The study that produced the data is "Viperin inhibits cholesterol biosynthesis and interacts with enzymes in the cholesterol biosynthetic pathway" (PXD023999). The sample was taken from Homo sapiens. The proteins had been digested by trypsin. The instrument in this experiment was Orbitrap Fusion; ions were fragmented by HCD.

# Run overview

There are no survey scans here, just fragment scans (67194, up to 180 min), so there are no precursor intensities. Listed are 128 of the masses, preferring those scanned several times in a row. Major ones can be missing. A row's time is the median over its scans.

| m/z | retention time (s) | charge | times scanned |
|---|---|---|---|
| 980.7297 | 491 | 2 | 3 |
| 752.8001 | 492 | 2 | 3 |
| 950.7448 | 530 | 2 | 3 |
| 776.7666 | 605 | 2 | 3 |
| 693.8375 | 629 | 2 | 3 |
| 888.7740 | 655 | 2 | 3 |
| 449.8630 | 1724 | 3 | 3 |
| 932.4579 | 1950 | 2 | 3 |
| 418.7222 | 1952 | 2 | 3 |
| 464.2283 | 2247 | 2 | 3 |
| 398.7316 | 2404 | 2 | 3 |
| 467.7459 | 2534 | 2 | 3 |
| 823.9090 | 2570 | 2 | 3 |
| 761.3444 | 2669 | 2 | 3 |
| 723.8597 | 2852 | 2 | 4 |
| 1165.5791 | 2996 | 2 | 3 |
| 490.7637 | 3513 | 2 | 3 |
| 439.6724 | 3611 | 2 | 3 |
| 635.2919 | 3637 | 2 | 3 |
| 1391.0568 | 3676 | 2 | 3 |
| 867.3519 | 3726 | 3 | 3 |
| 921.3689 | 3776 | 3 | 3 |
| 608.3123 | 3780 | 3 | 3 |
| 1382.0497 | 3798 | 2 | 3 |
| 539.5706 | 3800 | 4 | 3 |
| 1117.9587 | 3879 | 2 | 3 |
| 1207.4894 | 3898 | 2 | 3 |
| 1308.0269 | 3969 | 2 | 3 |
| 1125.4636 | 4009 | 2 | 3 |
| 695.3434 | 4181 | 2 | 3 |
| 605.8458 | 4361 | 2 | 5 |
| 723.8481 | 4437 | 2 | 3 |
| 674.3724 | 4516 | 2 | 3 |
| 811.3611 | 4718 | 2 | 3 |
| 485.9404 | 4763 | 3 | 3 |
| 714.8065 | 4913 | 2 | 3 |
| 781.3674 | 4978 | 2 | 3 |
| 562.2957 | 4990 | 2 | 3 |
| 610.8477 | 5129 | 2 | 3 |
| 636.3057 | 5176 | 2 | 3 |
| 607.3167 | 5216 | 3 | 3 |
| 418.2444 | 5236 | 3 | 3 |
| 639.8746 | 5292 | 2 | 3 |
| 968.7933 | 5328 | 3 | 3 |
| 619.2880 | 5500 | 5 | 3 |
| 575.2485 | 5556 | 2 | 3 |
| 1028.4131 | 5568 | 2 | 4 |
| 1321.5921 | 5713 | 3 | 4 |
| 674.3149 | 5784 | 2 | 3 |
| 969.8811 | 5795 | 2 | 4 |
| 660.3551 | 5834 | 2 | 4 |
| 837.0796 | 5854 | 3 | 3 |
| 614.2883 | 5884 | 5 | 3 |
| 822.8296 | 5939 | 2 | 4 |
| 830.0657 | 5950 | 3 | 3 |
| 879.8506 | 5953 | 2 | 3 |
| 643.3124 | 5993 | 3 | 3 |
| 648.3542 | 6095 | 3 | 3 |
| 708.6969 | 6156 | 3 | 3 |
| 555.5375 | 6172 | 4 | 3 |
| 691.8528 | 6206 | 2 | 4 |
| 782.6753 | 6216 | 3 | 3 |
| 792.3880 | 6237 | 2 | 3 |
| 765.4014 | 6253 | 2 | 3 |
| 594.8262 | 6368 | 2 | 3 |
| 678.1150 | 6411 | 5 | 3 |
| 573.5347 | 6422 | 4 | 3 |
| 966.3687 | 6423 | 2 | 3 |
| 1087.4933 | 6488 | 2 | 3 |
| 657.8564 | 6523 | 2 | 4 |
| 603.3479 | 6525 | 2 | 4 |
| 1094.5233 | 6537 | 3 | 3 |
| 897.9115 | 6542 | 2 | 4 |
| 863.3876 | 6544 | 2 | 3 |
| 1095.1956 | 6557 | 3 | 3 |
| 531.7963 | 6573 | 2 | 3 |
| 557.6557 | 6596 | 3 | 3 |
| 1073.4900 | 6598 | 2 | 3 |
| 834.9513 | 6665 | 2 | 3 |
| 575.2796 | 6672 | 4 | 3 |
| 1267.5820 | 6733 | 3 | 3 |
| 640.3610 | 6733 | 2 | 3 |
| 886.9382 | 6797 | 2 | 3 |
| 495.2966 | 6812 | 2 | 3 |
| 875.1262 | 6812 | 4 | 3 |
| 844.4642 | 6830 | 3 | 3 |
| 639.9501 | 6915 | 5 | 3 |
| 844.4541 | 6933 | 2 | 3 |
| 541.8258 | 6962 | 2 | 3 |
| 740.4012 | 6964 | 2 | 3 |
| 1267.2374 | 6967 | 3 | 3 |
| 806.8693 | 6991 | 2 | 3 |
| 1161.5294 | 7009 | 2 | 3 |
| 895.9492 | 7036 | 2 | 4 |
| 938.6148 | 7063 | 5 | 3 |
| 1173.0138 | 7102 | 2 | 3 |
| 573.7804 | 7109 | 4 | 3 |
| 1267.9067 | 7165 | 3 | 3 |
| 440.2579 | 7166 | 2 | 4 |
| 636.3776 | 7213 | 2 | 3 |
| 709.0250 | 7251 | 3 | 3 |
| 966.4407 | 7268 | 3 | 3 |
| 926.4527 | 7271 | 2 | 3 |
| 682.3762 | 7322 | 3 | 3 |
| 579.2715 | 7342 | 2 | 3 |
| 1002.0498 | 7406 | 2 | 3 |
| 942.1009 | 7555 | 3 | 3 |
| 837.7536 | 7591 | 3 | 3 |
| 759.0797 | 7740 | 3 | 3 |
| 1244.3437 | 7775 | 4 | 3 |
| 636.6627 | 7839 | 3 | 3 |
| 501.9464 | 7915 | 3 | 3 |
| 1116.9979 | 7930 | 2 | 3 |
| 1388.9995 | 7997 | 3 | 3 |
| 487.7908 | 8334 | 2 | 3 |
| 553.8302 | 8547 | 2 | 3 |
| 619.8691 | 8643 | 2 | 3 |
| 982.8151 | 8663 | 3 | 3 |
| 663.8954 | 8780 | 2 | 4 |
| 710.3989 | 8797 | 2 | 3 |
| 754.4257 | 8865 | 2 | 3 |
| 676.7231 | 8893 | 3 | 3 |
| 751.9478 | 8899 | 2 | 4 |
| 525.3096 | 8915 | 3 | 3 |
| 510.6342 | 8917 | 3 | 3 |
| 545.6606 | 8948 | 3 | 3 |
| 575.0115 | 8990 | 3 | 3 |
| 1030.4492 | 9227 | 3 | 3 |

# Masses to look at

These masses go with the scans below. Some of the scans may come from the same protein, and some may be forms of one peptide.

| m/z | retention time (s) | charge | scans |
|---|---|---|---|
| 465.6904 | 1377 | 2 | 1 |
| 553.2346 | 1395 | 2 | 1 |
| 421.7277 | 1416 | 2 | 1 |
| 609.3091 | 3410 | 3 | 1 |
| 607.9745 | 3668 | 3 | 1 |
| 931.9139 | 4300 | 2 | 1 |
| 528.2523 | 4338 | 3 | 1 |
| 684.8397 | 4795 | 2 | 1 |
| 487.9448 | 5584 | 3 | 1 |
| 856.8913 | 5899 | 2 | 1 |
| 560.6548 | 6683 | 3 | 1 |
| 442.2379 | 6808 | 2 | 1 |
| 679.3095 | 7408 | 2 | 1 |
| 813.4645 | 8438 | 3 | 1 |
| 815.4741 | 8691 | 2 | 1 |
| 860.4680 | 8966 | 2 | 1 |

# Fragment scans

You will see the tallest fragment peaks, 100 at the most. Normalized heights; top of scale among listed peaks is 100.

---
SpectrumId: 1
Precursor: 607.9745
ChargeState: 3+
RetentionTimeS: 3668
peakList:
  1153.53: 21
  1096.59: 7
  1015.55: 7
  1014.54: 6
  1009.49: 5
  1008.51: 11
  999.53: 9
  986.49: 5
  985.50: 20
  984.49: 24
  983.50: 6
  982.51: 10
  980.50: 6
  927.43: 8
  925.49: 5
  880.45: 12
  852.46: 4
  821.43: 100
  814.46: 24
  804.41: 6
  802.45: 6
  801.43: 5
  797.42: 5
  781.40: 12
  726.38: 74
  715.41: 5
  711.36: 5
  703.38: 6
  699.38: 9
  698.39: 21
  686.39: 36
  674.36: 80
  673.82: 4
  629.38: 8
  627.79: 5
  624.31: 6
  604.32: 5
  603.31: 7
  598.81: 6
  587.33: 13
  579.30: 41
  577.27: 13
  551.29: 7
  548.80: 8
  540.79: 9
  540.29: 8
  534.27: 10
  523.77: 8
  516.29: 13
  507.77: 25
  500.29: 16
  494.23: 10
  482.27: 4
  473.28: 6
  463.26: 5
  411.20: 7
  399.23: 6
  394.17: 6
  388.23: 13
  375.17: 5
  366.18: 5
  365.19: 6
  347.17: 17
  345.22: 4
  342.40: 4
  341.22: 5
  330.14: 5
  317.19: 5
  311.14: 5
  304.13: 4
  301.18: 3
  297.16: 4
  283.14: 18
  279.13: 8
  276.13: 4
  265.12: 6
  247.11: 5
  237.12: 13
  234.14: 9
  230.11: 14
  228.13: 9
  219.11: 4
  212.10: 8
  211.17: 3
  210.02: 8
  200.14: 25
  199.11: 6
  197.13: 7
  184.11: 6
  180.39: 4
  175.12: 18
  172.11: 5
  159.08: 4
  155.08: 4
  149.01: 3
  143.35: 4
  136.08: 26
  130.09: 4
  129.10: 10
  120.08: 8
Assignments:
175.12  y1
200.14  a2
228.13  b2
341.22  b3
347.17  y6-H2O^2
577.27  y10^2
624.31  y5
627.79  y11^2
711.36  y6
927.43  y8
982.51  b9
1153.53  y10
Peptide candidates:
  NILVQTPESESPQSHR | 90%
Likely interfering peptide: RLETPEPGQQGLQAAAR, charge 3, m/z 607.99; its peaks: y3 317.19, y4 388.23, b3 399.23, y5 516.29, y7 686.39, b6 726.38, y8 814.46, b8 880.45, y10 999.53, b9 1008.51, y11 1096.59

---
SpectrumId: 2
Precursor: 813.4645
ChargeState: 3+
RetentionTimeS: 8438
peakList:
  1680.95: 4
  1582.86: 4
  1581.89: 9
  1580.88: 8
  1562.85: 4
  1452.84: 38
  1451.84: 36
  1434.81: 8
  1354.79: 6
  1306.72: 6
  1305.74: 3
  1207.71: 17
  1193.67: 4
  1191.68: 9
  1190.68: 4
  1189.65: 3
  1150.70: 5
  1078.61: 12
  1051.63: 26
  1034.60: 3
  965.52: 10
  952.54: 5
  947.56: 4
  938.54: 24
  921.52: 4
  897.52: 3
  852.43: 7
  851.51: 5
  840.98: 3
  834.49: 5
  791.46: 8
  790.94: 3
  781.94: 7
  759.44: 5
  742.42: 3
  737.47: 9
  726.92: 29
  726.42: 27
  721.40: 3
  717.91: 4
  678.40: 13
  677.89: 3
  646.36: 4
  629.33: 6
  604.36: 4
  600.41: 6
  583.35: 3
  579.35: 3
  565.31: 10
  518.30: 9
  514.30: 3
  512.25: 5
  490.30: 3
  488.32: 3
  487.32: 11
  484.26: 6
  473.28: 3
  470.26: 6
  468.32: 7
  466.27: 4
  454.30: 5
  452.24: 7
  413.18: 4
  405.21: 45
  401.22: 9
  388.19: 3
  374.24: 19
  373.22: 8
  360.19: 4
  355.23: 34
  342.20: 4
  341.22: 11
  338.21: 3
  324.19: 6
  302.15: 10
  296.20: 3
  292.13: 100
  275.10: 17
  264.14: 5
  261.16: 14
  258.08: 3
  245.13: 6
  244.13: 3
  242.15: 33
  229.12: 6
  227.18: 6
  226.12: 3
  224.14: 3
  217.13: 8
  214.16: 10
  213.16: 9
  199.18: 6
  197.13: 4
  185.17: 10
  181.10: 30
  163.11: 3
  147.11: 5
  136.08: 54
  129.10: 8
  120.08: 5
Assignments:
120.08  imm(F)
129.10  y1-H2O
136.08  imm(Y)
147.11  y1
185.17  LV-CO internal
199.18  LL-CO internal
213.16  LV internal
214.16  QL-CO internal
217.13  PF-CO internal
227.18  LL internal
229.12  VE internal
242.15  QL internal
244.13  y2-NH3
245.13  PF internal
261.16  y2
264.14  a2
275.10  b2-NH3
292.13  b2
302.15  PFG internal
324.19  LVE-H2O internal
341.22  QLV internal
342.20  LVE internal
355.23  QLL internal
374.24  y3
388.19  b3-NH3
401.22  PFGV internal
405.21  b3
454.30  LQLV internal
468.32  LLQL internal
470.26  QLVE internal
487.32  y4
490.30  a4
514.30  PFGVI internal
518.30  b4
600.41  y5
604.36  y11^2
629.33  b5-NH3
646.36  b5
677.89  y12^2
717.91  y13-NH3^2
726.42  y13^2
726.92  y13^2 13C
737.47  y6
742.42  b6-NH3
759.44  b6
781.94  y14-H2O^2
790.94  y14^2
834.49  y7-NH3
851.51  y7
921.52  y8-NH3
938.54  y8
952.54  y17-NH3^2
1034.60  y9-NH3
1051.63  y9
1150.70  y10
1207.71  y11
1354.79  y12
1434.81  y13-NH3
1451.84  y13
1452.84  y13 13C
1580.88  y14
1581.89  y14 13C
Peptide candidates:
  YQLLQLVEPFGVISNHLILNK | 99%

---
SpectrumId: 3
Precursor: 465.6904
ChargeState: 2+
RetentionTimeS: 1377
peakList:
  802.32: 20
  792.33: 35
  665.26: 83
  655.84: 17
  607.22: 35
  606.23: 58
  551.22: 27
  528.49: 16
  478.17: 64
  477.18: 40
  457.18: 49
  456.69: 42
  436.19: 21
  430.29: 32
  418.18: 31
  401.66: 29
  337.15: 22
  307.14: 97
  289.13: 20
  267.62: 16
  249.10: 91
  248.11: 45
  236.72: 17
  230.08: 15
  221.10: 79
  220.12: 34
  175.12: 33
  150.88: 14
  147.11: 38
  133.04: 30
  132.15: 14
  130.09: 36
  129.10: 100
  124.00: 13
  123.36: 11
Assignments:
129.10  y1-H2O
130.09  y1-NH3
133.04  imm(C(cam))
147.11  y1
230.08  ND internal
248.11  b2-H2O
249.10  b2-NH3
289.13  y2-H2O
307.14  y2
401.66  y6^2
418.18  y3-H2O
436.19  y3
456.69  p-H2O^2
457.18  p-NH3^2
477.18  b4-H2O
478.17  b4-NH3
551.22  y4
606.23  b5-H2O
607.22  b5-NH3
665.26  y5
802.32  y6
Peptide candidates:
  QHNDEC[+57.0215]K | 99%

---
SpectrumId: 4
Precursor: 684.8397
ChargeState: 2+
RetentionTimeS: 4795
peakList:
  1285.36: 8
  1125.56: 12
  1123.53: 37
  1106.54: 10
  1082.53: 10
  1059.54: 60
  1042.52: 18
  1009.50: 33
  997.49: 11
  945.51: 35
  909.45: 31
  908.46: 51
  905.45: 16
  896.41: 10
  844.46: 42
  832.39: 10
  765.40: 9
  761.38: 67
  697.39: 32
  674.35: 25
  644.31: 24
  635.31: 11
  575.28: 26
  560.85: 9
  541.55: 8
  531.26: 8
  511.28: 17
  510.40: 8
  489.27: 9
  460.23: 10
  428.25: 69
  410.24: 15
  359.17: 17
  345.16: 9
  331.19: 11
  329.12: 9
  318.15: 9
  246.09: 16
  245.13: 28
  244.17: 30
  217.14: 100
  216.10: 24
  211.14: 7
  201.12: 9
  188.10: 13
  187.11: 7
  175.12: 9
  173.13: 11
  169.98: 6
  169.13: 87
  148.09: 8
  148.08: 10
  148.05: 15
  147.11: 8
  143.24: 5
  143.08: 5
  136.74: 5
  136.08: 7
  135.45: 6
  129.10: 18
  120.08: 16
Assignments: no ion series assigned
Peptide candidates: no peptide assigned
Some peaks fit a peptide that may have been co-isolated: IMNTFSVM[+15.9949]PSPK, charge 2, m/z 684.34; its peaks: y1 147.11, y2 244.17, b2 245.13, b3 359.17, y4 428.25, y5 575.28, y6 674.35, y7 761.38, y8 908.46, y9 1009.50

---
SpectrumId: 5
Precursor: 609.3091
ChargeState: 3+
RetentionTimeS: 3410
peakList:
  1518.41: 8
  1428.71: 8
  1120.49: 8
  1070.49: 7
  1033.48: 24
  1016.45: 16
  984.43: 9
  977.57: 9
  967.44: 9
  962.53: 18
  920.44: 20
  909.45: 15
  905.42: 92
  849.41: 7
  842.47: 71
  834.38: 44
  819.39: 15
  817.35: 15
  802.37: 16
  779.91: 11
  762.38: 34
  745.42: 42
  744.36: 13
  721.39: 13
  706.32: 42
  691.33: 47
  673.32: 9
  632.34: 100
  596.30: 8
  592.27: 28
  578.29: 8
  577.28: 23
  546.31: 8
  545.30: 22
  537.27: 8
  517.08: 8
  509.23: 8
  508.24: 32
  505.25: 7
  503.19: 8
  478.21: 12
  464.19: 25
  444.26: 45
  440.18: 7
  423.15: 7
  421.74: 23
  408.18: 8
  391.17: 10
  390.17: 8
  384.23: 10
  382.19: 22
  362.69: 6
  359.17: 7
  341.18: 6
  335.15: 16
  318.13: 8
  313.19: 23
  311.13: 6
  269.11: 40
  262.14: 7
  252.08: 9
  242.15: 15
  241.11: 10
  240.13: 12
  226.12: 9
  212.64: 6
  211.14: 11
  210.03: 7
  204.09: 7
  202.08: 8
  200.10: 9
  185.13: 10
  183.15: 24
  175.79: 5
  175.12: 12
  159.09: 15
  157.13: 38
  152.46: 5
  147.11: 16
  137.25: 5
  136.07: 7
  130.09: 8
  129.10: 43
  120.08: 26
Assignments:
175.12  y1
241.11  a2
269.11  b2
382.19  b3
421.74  y8^2
444.26  y4
545.30  y5
632.34  y6
745.42  y7
842.47  y8
Peptide candidates:
  MHIEKDETPLSTPTAR | 99%

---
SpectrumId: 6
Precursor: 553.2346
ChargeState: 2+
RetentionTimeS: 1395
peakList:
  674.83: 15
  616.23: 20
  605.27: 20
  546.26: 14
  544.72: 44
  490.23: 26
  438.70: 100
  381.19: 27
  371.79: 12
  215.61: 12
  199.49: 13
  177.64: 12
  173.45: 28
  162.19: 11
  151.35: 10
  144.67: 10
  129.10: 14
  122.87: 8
Assignments:
381.19  y6^2
438.70  y7^2
490.23  y4
544.72  p-NH3^2
605.27  y5
616.23  b5
Peptide candidates:
  NDDRDNSNR | 99%

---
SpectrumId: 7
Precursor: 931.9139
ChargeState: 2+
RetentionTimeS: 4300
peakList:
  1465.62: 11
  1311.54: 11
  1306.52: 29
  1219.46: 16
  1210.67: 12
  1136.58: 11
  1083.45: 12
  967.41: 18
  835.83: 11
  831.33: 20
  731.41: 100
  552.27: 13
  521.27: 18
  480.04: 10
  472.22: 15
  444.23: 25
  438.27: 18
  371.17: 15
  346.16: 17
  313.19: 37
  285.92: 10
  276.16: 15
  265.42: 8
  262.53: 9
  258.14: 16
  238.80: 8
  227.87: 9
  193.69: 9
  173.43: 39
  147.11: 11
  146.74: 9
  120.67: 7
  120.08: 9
Assignments:
120.08  imm(F)
147.11  y1
258.14  y2-H2O
276.16  y2
313.19  b3
444.23  b4
552.27  y4
831.33  y14-NH3^2
967.41  y8
1219.46  y10
1306.52  y11
1311.54  b12
Peptide candidates:
  LAQMISDHNDADFEEK | 99%

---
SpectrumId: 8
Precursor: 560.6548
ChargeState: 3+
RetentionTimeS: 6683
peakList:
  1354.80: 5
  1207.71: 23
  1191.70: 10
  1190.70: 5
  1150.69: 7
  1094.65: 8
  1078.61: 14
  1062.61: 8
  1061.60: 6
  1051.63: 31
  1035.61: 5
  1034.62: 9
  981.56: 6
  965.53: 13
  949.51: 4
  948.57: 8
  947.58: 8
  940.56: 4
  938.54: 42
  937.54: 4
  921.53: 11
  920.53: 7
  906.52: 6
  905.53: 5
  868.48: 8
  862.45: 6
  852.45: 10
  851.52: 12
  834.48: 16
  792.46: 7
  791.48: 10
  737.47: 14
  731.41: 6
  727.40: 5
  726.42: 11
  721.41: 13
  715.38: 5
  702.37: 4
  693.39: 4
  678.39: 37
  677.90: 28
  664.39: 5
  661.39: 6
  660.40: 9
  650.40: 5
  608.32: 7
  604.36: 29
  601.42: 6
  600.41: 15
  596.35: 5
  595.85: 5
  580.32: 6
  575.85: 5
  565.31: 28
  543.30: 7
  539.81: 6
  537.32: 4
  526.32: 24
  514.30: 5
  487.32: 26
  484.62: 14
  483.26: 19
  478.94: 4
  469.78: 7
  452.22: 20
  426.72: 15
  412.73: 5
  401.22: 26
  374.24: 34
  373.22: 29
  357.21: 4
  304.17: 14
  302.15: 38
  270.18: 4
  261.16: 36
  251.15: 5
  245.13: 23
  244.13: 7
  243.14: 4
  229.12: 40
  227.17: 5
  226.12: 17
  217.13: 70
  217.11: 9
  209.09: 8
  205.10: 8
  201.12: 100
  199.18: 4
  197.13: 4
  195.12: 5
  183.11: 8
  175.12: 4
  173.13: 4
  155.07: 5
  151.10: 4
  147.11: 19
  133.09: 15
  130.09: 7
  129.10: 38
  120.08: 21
Compared with scan 2, this peptide measures about 758.43 Da lighter. Recurring here: that scan's y8, y9, y10, y11, y11^2, y12, y12^2 and y13^2.
Assignments:
120.08  imm(F)
129.10  y1-H2O
130.09  y1-NH3
147.11  y1
199.18  LI-CO internal
201.12  a2
205.10  FG internal
217.13  PF-CO internal
227.17  LI internal
229.12  b2
243.14  y2-H2O
244.13  y2-NH3
245.13  PF internal
251.15  HL internal
261.16  y2
270.18  GVI internal
302.15  PFG internal
304.17  FGV internal
357.21  y3-NH3
374.24  y3
401.22  PFGV internal
452.22  ISNH internal
469.78  y8^2
484.62  y13^3
487.32  y4
514.30  PFGVI internal
526.32  y9^2
575.85  y10^2
595.85  y11-NH3^2
596.35  y11-NH3^2 13C
600.41  y5
604.36  y11^2
677.90  y12^2
678.39  y12^2 13C
726.42  y13^2
737.47  y6
834.48  y7-NH3
920.53  y8-H2O
938.54  y8
1051.63  y9
1150.69  y10
1190.70  y11-NH3
1207.71  y11
1354.80  y12
Peptide candidates:
  VEPFGVISNHLILNK | 99%

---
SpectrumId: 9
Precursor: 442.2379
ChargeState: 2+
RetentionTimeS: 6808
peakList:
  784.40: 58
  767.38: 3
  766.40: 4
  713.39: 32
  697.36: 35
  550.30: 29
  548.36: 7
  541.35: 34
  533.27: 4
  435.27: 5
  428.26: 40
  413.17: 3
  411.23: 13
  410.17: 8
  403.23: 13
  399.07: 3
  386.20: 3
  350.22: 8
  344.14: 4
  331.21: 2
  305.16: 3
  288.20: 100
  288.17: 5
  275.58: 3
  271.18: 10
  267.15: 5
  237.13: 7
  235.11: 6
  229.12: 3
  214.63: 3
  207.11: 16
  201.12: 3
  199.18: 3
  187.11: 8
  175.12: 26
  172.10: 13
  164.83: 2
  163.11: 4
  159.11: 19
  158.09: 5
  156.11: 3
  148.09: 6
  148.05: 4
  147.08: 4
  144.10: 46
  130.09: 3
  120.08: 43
Assignments:
120.08  imm(F)
158.09  y1-NH3
159.11  a2
175.12  y1
187.11  b2
201.12  DL-CO internal
207.11  SF-CO internal
229.12  DL internal
235.11  SF internal
271.18  y2-NH3
288.20  y2
386.20  y3-NH3
403.23  y3
410.17  FFD internal
533.27  y4-NH3
550.30  y4
697.36  y5
766.40  y6-H2O
767.38  y6-NH3
784.40  y6
Peptide candidates:
  VSFFDLR | 99%

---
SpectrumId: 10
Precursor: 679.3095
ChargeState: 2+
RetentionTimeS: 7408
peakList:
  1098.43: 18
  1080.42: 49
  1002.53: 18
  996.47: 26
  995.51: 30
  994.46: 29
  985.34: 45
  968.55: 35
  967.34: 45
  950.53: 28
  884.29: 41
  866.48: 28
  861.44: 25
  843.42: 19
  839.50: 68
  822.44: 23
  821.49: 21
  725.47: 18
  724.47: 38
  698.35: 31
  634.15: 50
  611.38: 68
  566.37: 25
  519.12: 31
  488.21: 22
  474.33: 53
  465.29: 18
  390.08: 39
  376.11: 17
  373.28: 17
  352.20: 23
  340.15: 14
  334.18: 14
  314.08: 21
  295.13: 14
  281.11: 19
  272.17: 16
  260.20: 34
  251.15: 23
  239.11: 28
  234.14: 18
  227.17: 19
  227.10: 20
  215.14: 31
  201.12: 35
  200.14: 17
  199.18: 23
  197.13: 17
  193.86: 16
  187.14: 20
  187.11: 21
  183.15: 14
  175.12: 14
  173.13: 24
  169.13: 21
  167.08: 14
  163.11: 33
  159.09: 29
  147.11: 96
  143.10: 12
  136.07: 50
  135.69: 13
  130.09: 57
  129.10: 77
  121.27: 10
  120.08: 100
Assignments:
129.10  y1-H2O
130.09  y1-NH3
147.11  y1
187.14  TL-CO internal
197.13  TL-H2O internal
199.18  LL-CO internal
215.14  TL internal
227.17  LL internal
239.11  HT internal
251.15  IH internal
260.20  y2
334.18  IHT-H2O internal
352.20  IHT internal
373.28  y3
390.08  b3
465.29  IHTL internal
474.33  y4
519.12  b4
611.38  y5
634.15  b5
724.47  y6
821.49  y7-H2O
839.50  y7
884.29  b7
950.53  y8-H2O
967.34  b8-H2O
968.55  y8
985.34  b8
1080.42  b9-H2O
1098.43  b9
Peptide candidates:
  C[+39.9949]DMEDIHTLLK | 70%

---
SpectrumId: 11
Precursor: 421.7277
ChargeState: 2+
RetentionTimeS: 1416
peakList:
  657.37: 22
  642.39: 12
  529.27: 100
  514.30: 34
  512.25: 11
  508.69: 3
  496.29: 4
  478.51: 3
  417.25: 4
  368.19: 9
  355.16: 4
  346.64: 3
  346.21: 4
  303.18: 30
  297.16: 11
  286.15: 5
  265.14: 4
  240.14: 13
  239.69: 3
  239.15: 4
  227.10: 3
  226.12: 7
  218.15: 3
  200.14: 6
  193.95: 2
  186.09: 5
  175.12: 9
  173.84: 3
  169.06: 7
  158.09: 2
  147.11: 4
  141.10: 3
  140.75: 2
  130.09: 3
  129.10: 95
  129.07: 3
Assignments:
158.09  a2
169.06  b2-NH3
175.12  y1
186.09  b2
227.10  PE internal
265.14  y4^2
286.15  y2-NH3
297.16  b3-NH3
303.18  y2
512.25  y4-NH3
529.27  y4
657.37  y5
Peptide candidates:
  GQKPEQR | 85%
Likely interfering peptide: AKKPAGAAK, charge 2, m/z 421.27; its peaks: y1 147.11, b2 200.14, y2 218.15, y4 346.21, y5 417.25, y6 514.30, y7 642.39

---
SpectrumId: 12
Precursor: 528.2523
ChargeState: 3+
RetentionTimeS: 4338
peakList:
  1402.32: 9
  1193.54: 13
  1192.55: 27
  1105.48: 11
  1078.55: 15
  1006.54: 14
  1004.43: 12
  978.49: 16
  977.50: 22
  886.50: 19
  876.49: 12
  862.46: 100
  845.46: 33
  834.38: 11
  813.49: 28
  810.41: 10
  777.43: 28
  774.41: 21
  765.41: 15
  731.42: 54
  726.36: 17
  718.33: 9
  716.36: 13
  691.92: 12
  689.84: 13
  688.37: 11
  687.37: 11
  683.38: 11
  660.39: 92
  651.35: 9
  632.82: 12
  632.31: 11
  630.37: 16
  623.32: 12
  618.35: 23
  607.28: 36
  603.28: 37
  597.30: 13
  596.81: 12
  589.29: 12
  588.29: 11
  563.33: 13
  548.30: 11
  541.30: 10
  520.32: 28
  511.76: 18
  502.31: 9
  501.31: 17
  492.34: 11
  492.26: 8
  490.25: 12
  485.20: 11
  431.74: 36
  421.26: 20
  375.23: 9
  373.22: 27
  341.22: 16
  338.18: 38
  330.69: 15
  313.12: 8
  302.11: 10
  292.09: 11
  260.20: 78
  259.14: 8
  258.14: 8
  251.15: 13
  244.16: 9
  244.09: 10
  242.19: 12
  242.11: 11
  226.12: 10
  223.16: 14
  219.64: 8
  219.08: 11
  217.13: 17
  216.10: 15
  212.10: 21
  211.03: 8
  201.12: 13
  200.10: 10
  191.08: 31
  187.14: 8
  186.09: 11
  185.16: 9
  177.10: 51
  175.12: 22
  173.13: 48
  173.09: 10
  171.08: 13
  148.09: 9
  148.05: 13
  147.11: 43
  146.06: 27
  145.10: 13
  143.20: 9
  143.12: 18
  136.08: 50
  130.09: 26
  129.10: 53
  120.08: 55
Assignments:
120.08  imm(F)
129.10  y1-H2O
130.09  y1-NH3
147.11  y1
191.08  a2
219.08  b2
242.19  y2-H2O
260.20  y2
302.11  b3-H2O
373.22  PFK internal
375.23  y3
431.74  y7^2
490.25  y4
588.29  y10-NH3^2
596.81  y10^2
603.28  PFKDD internal
618.35  y5
623.32  y11-H2O^2
632.31  y11^2
632.82  y11^2 13C
716.36  PFKDDL internal
726.36  y13^2
765.41  y6
862.46  y7
977.50  y8
1078.55  y9
Peptide candidates:
  MSTANTDPFKDDLK | 99%

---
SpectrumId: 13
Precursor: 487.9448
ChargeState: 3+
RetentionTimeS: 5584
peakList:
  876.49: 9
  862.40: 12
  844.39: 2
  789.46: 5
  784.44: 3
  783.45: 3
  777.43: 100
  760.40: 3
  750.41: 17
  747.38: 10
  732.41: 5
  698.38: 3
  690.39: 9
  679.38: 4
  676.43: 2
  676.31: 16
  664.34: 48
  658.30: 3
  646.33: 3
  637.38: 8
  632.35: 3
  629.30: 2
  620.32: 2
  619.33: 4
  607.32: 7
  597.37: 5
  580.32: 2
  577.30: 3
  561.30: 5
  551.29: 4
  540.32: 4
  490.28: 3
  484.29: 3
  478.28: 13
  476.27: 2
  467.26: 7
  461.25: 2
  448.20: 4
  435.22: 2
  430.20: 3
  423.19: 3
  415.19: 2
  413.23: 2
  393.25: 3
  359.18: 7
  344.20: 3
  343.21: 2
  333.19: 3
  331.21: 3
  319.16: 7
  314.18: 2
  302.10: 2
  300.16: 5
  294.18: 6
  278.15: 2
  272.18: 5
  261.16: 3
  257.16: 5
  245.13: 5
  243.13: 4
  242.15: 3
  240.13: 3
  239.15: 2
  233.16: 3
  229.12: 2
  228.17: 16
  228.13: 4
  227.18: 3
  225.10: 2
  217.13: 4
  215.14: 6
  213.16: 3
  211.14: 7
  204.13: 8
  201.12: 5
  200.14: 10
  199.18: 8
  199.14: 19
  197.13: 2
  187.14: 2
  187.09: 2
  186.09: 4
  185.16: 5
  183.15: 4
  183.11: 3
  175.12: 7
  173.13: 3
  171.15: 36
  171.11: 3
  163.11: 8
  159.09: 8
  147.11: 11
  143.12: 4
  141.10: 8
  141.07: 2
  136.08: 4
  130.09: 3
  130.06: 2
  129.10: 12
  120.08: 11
Assignments:
120.08  b2-H2O^2
129.10  y1-H2O
130.09  y1-NH3
147.11  y1
197.13  y3^2
239.15  b2-H2O
240.13  b2-NH3
257.16  b2
294.18  y2
393.25  y3
413.23  b7^2
467.26  b4-NH3
484.29  b4
540.32  y4
597.37  b5
637.38  y5
Peptide candidates:
  KQININNPFVFK | 90%
Likely interfering peptide: VVLGEFGVR, charge 2, m/z 488.28; its peaks: y1 175.12, b2 199.14, y3 331.21, y4 478.28, y5 607.32, y6 664.34, y7 777.43, y8 876.49

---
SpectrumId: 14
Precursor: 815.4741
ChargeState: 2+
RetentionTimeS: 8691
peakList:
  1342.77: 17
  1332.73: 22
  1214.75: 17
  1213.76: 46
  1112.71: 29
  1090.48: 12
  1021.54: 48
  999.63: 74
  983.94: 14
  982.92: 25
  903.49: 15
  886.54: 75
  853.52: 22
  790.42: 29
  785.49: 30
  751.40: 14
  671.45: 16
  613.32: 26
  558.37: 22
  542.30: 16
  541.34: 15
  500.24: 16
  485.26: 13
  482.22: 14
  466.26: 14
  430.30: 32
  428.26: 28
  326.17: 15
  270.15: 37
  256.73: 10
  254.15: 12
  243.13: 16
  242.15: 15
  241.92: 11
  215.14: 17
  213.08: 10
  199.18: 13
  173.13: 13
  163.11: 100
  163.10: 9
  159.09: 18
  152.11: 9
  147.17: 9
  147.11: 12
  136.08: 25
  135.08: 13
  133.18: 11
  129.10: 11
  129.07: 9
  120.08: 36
Assignments:
129.10  y1-H2O
147.11  y1
270.15  b3-H2O
430.30  y4
500.24  b5-H2O
541.34  y5-NH3
558.37  y5
613.32  b6-H2O
671.45  y6
785.49  y7
886.54  y8
999.63  y9
1112.71  y10
1213.76  y11
1342.77  y12
Peptide candidates:
  SSIETLLTNIQGLLK | 99%

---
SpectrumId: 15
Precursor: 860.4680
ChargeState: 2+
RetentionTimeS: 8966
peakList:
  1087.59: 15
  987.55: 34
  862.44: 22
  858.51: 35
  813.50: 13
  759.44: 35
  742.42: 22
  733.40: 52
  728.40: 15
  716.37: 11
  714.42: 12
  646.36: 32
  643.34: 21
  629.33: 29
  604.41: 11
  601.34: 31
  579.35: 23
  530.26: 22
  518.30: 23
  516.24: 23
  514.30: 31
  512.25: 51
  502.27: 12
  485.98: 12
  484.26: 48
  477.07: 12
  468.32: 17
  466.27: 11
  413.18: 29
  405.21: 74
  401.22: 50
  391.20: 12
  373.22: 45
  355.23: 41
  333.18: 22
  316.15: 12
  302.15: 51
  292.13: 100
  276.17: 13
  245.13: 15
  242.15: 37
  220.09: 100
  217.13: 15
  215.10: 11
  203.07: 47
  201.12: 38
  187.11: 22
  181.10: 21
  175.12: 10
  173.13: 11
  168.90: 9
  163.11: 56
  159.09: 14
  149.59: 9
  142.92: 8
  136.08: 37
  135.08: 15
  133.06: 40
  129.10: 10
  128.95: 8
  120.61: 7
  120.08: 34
Compared with scan 2, this peptide measures about 718.45 Da lighter. Shared peaks include that scan's b2, b3, b4, b5 and b6. Moved by the same mass: that scan's y7 to 133.06 (y1 here), y8 to 220.09 (y2 here), y9 to 333.18 (y3 here), y13 to 733.40 (y7 here), y14 to 862.44 (y8 here).
Assignments:
120.08  imm(F)
133.06  y1
136.08  imm(Y)
173.13  IS-CO internal
201.12  IS internal
203.07  y2-NH3
217.13  PF-CO internal
220.09  y2
242.15  QL internal
245.13  PF internal
292.13  b2
302.15  PFG internal
316.15  y3-NH3
333.18  y3
355.23  QLL internal
401.22  PFGV internal
405.21  b3
468.32  LLQL internal
514.30  PFGVI internal
518.30  b4
601.34  PFGVIS internal
629.33  b5-NH3
646.36  b5
716.37  y7-NH3
733.40  y7
742.42  b6-NH3
759.44  b6
858.51  b7
862.44  y8
987.55  b8
Peptide candidates:
  YQLLQLVEPFGVISN | 99%

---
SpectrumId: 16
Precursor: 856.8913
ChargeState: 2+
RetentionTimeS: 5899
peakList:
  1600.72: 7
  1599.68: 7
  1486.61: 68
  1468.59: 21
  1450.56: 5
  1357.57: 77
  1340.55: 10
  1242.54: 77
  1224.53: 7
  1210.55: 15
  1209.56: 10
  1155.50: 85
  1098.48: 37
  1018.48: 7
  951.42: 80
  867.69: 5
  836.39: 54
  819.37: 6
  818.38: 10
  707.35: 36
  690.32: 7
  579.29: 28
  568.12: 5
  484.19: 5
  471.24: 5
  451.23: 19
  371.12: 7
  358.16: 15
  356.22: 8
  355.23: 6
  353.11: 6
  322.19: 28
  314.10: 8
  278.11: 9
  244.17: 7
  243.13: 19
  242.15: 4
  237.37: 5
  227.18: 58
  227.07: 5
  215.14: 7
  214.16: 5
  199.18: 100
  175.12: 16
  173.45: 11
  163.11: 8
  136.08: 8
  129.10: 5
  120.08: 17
Assignments:
120.08  imm(F)
175.12  y1
199.18  a2
215.14  LE-CO internal
227.18  b2
243.13  LE internal
322.19  y2
356.22  b3
358.16  LED internal
451.23  y3
471.24  b4
579.29  y4
690.32  y5-NH3
707.35  y5
818.38  y6-H2O
836.39  y6
951.42  y7
1098.48  y8
1155.50  y9
1224.53  y10-H2O
1242.54  y10
1340.55  y11-NH3
1357.57  y11
1468.59  y12-H2O
1486.61  y12
1599.68  y13
Peptide candidates:
  ILEDSGFDEQQEFR | 99%

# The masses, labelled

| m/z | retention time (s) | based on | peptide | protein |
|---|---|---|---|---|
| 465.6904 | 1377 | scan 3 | QHNDEC[+57.0215]K | FEN1 |
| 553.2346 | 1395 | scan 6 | NDDRDNSNR | SCAF4 |
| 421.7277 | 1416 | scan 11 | GQKPEQR | H1-10 |
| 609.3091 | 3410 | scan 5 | MHIEKDETPLSTPTAR | DACH1 |
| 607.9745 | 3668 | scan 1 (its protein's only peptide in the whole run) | NILVQTPESESPQSHR | TRIM9 (rests on one peptide) |
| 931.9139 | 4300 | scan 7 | LAQMISDHNDADFEEK | UBAP2L |
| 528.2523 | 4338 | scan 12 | MSTANTDPFKDDLK | TUBGCP2 |
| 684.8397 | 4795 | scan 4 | unknown | - |
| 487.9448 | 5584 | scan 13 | KQININNPFVFK | CPSF3 |
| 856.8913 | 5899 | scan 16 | ILEDSGFDEQQEFR | TBC1D4 |
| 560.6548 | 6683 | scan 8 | VEPFGVISNHLILNK | MATR3 |
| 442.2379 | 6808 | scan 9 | VSFFDLR | EIF3I |
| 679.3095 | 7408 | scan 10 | C[+39.9949]DMEDIHTLLK (uncertain) | TBC1D4, if the peptide is right |
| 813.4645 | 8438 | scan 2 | YQLLQLVEPFGVISNHLILNK | MATR3 |
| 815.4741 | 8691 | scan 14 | SSIETLLTNIQGLLK | DACH1 |
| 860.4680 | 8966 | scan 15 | YQLLQLVEPFGVISN | MATR3 |

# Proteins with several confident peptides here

- Scans 2, 8 and 15: 3 peptides of Matrin-3 (MATR3, P43243). These scans cover residues 413-433 of its 847 residues.
- Scans 5 and 14: 2 peptides of Dachshund homolog 1 (DACH1, Q9UI36). These scans cover residues 571-586 and 616-630 of its 758 residues.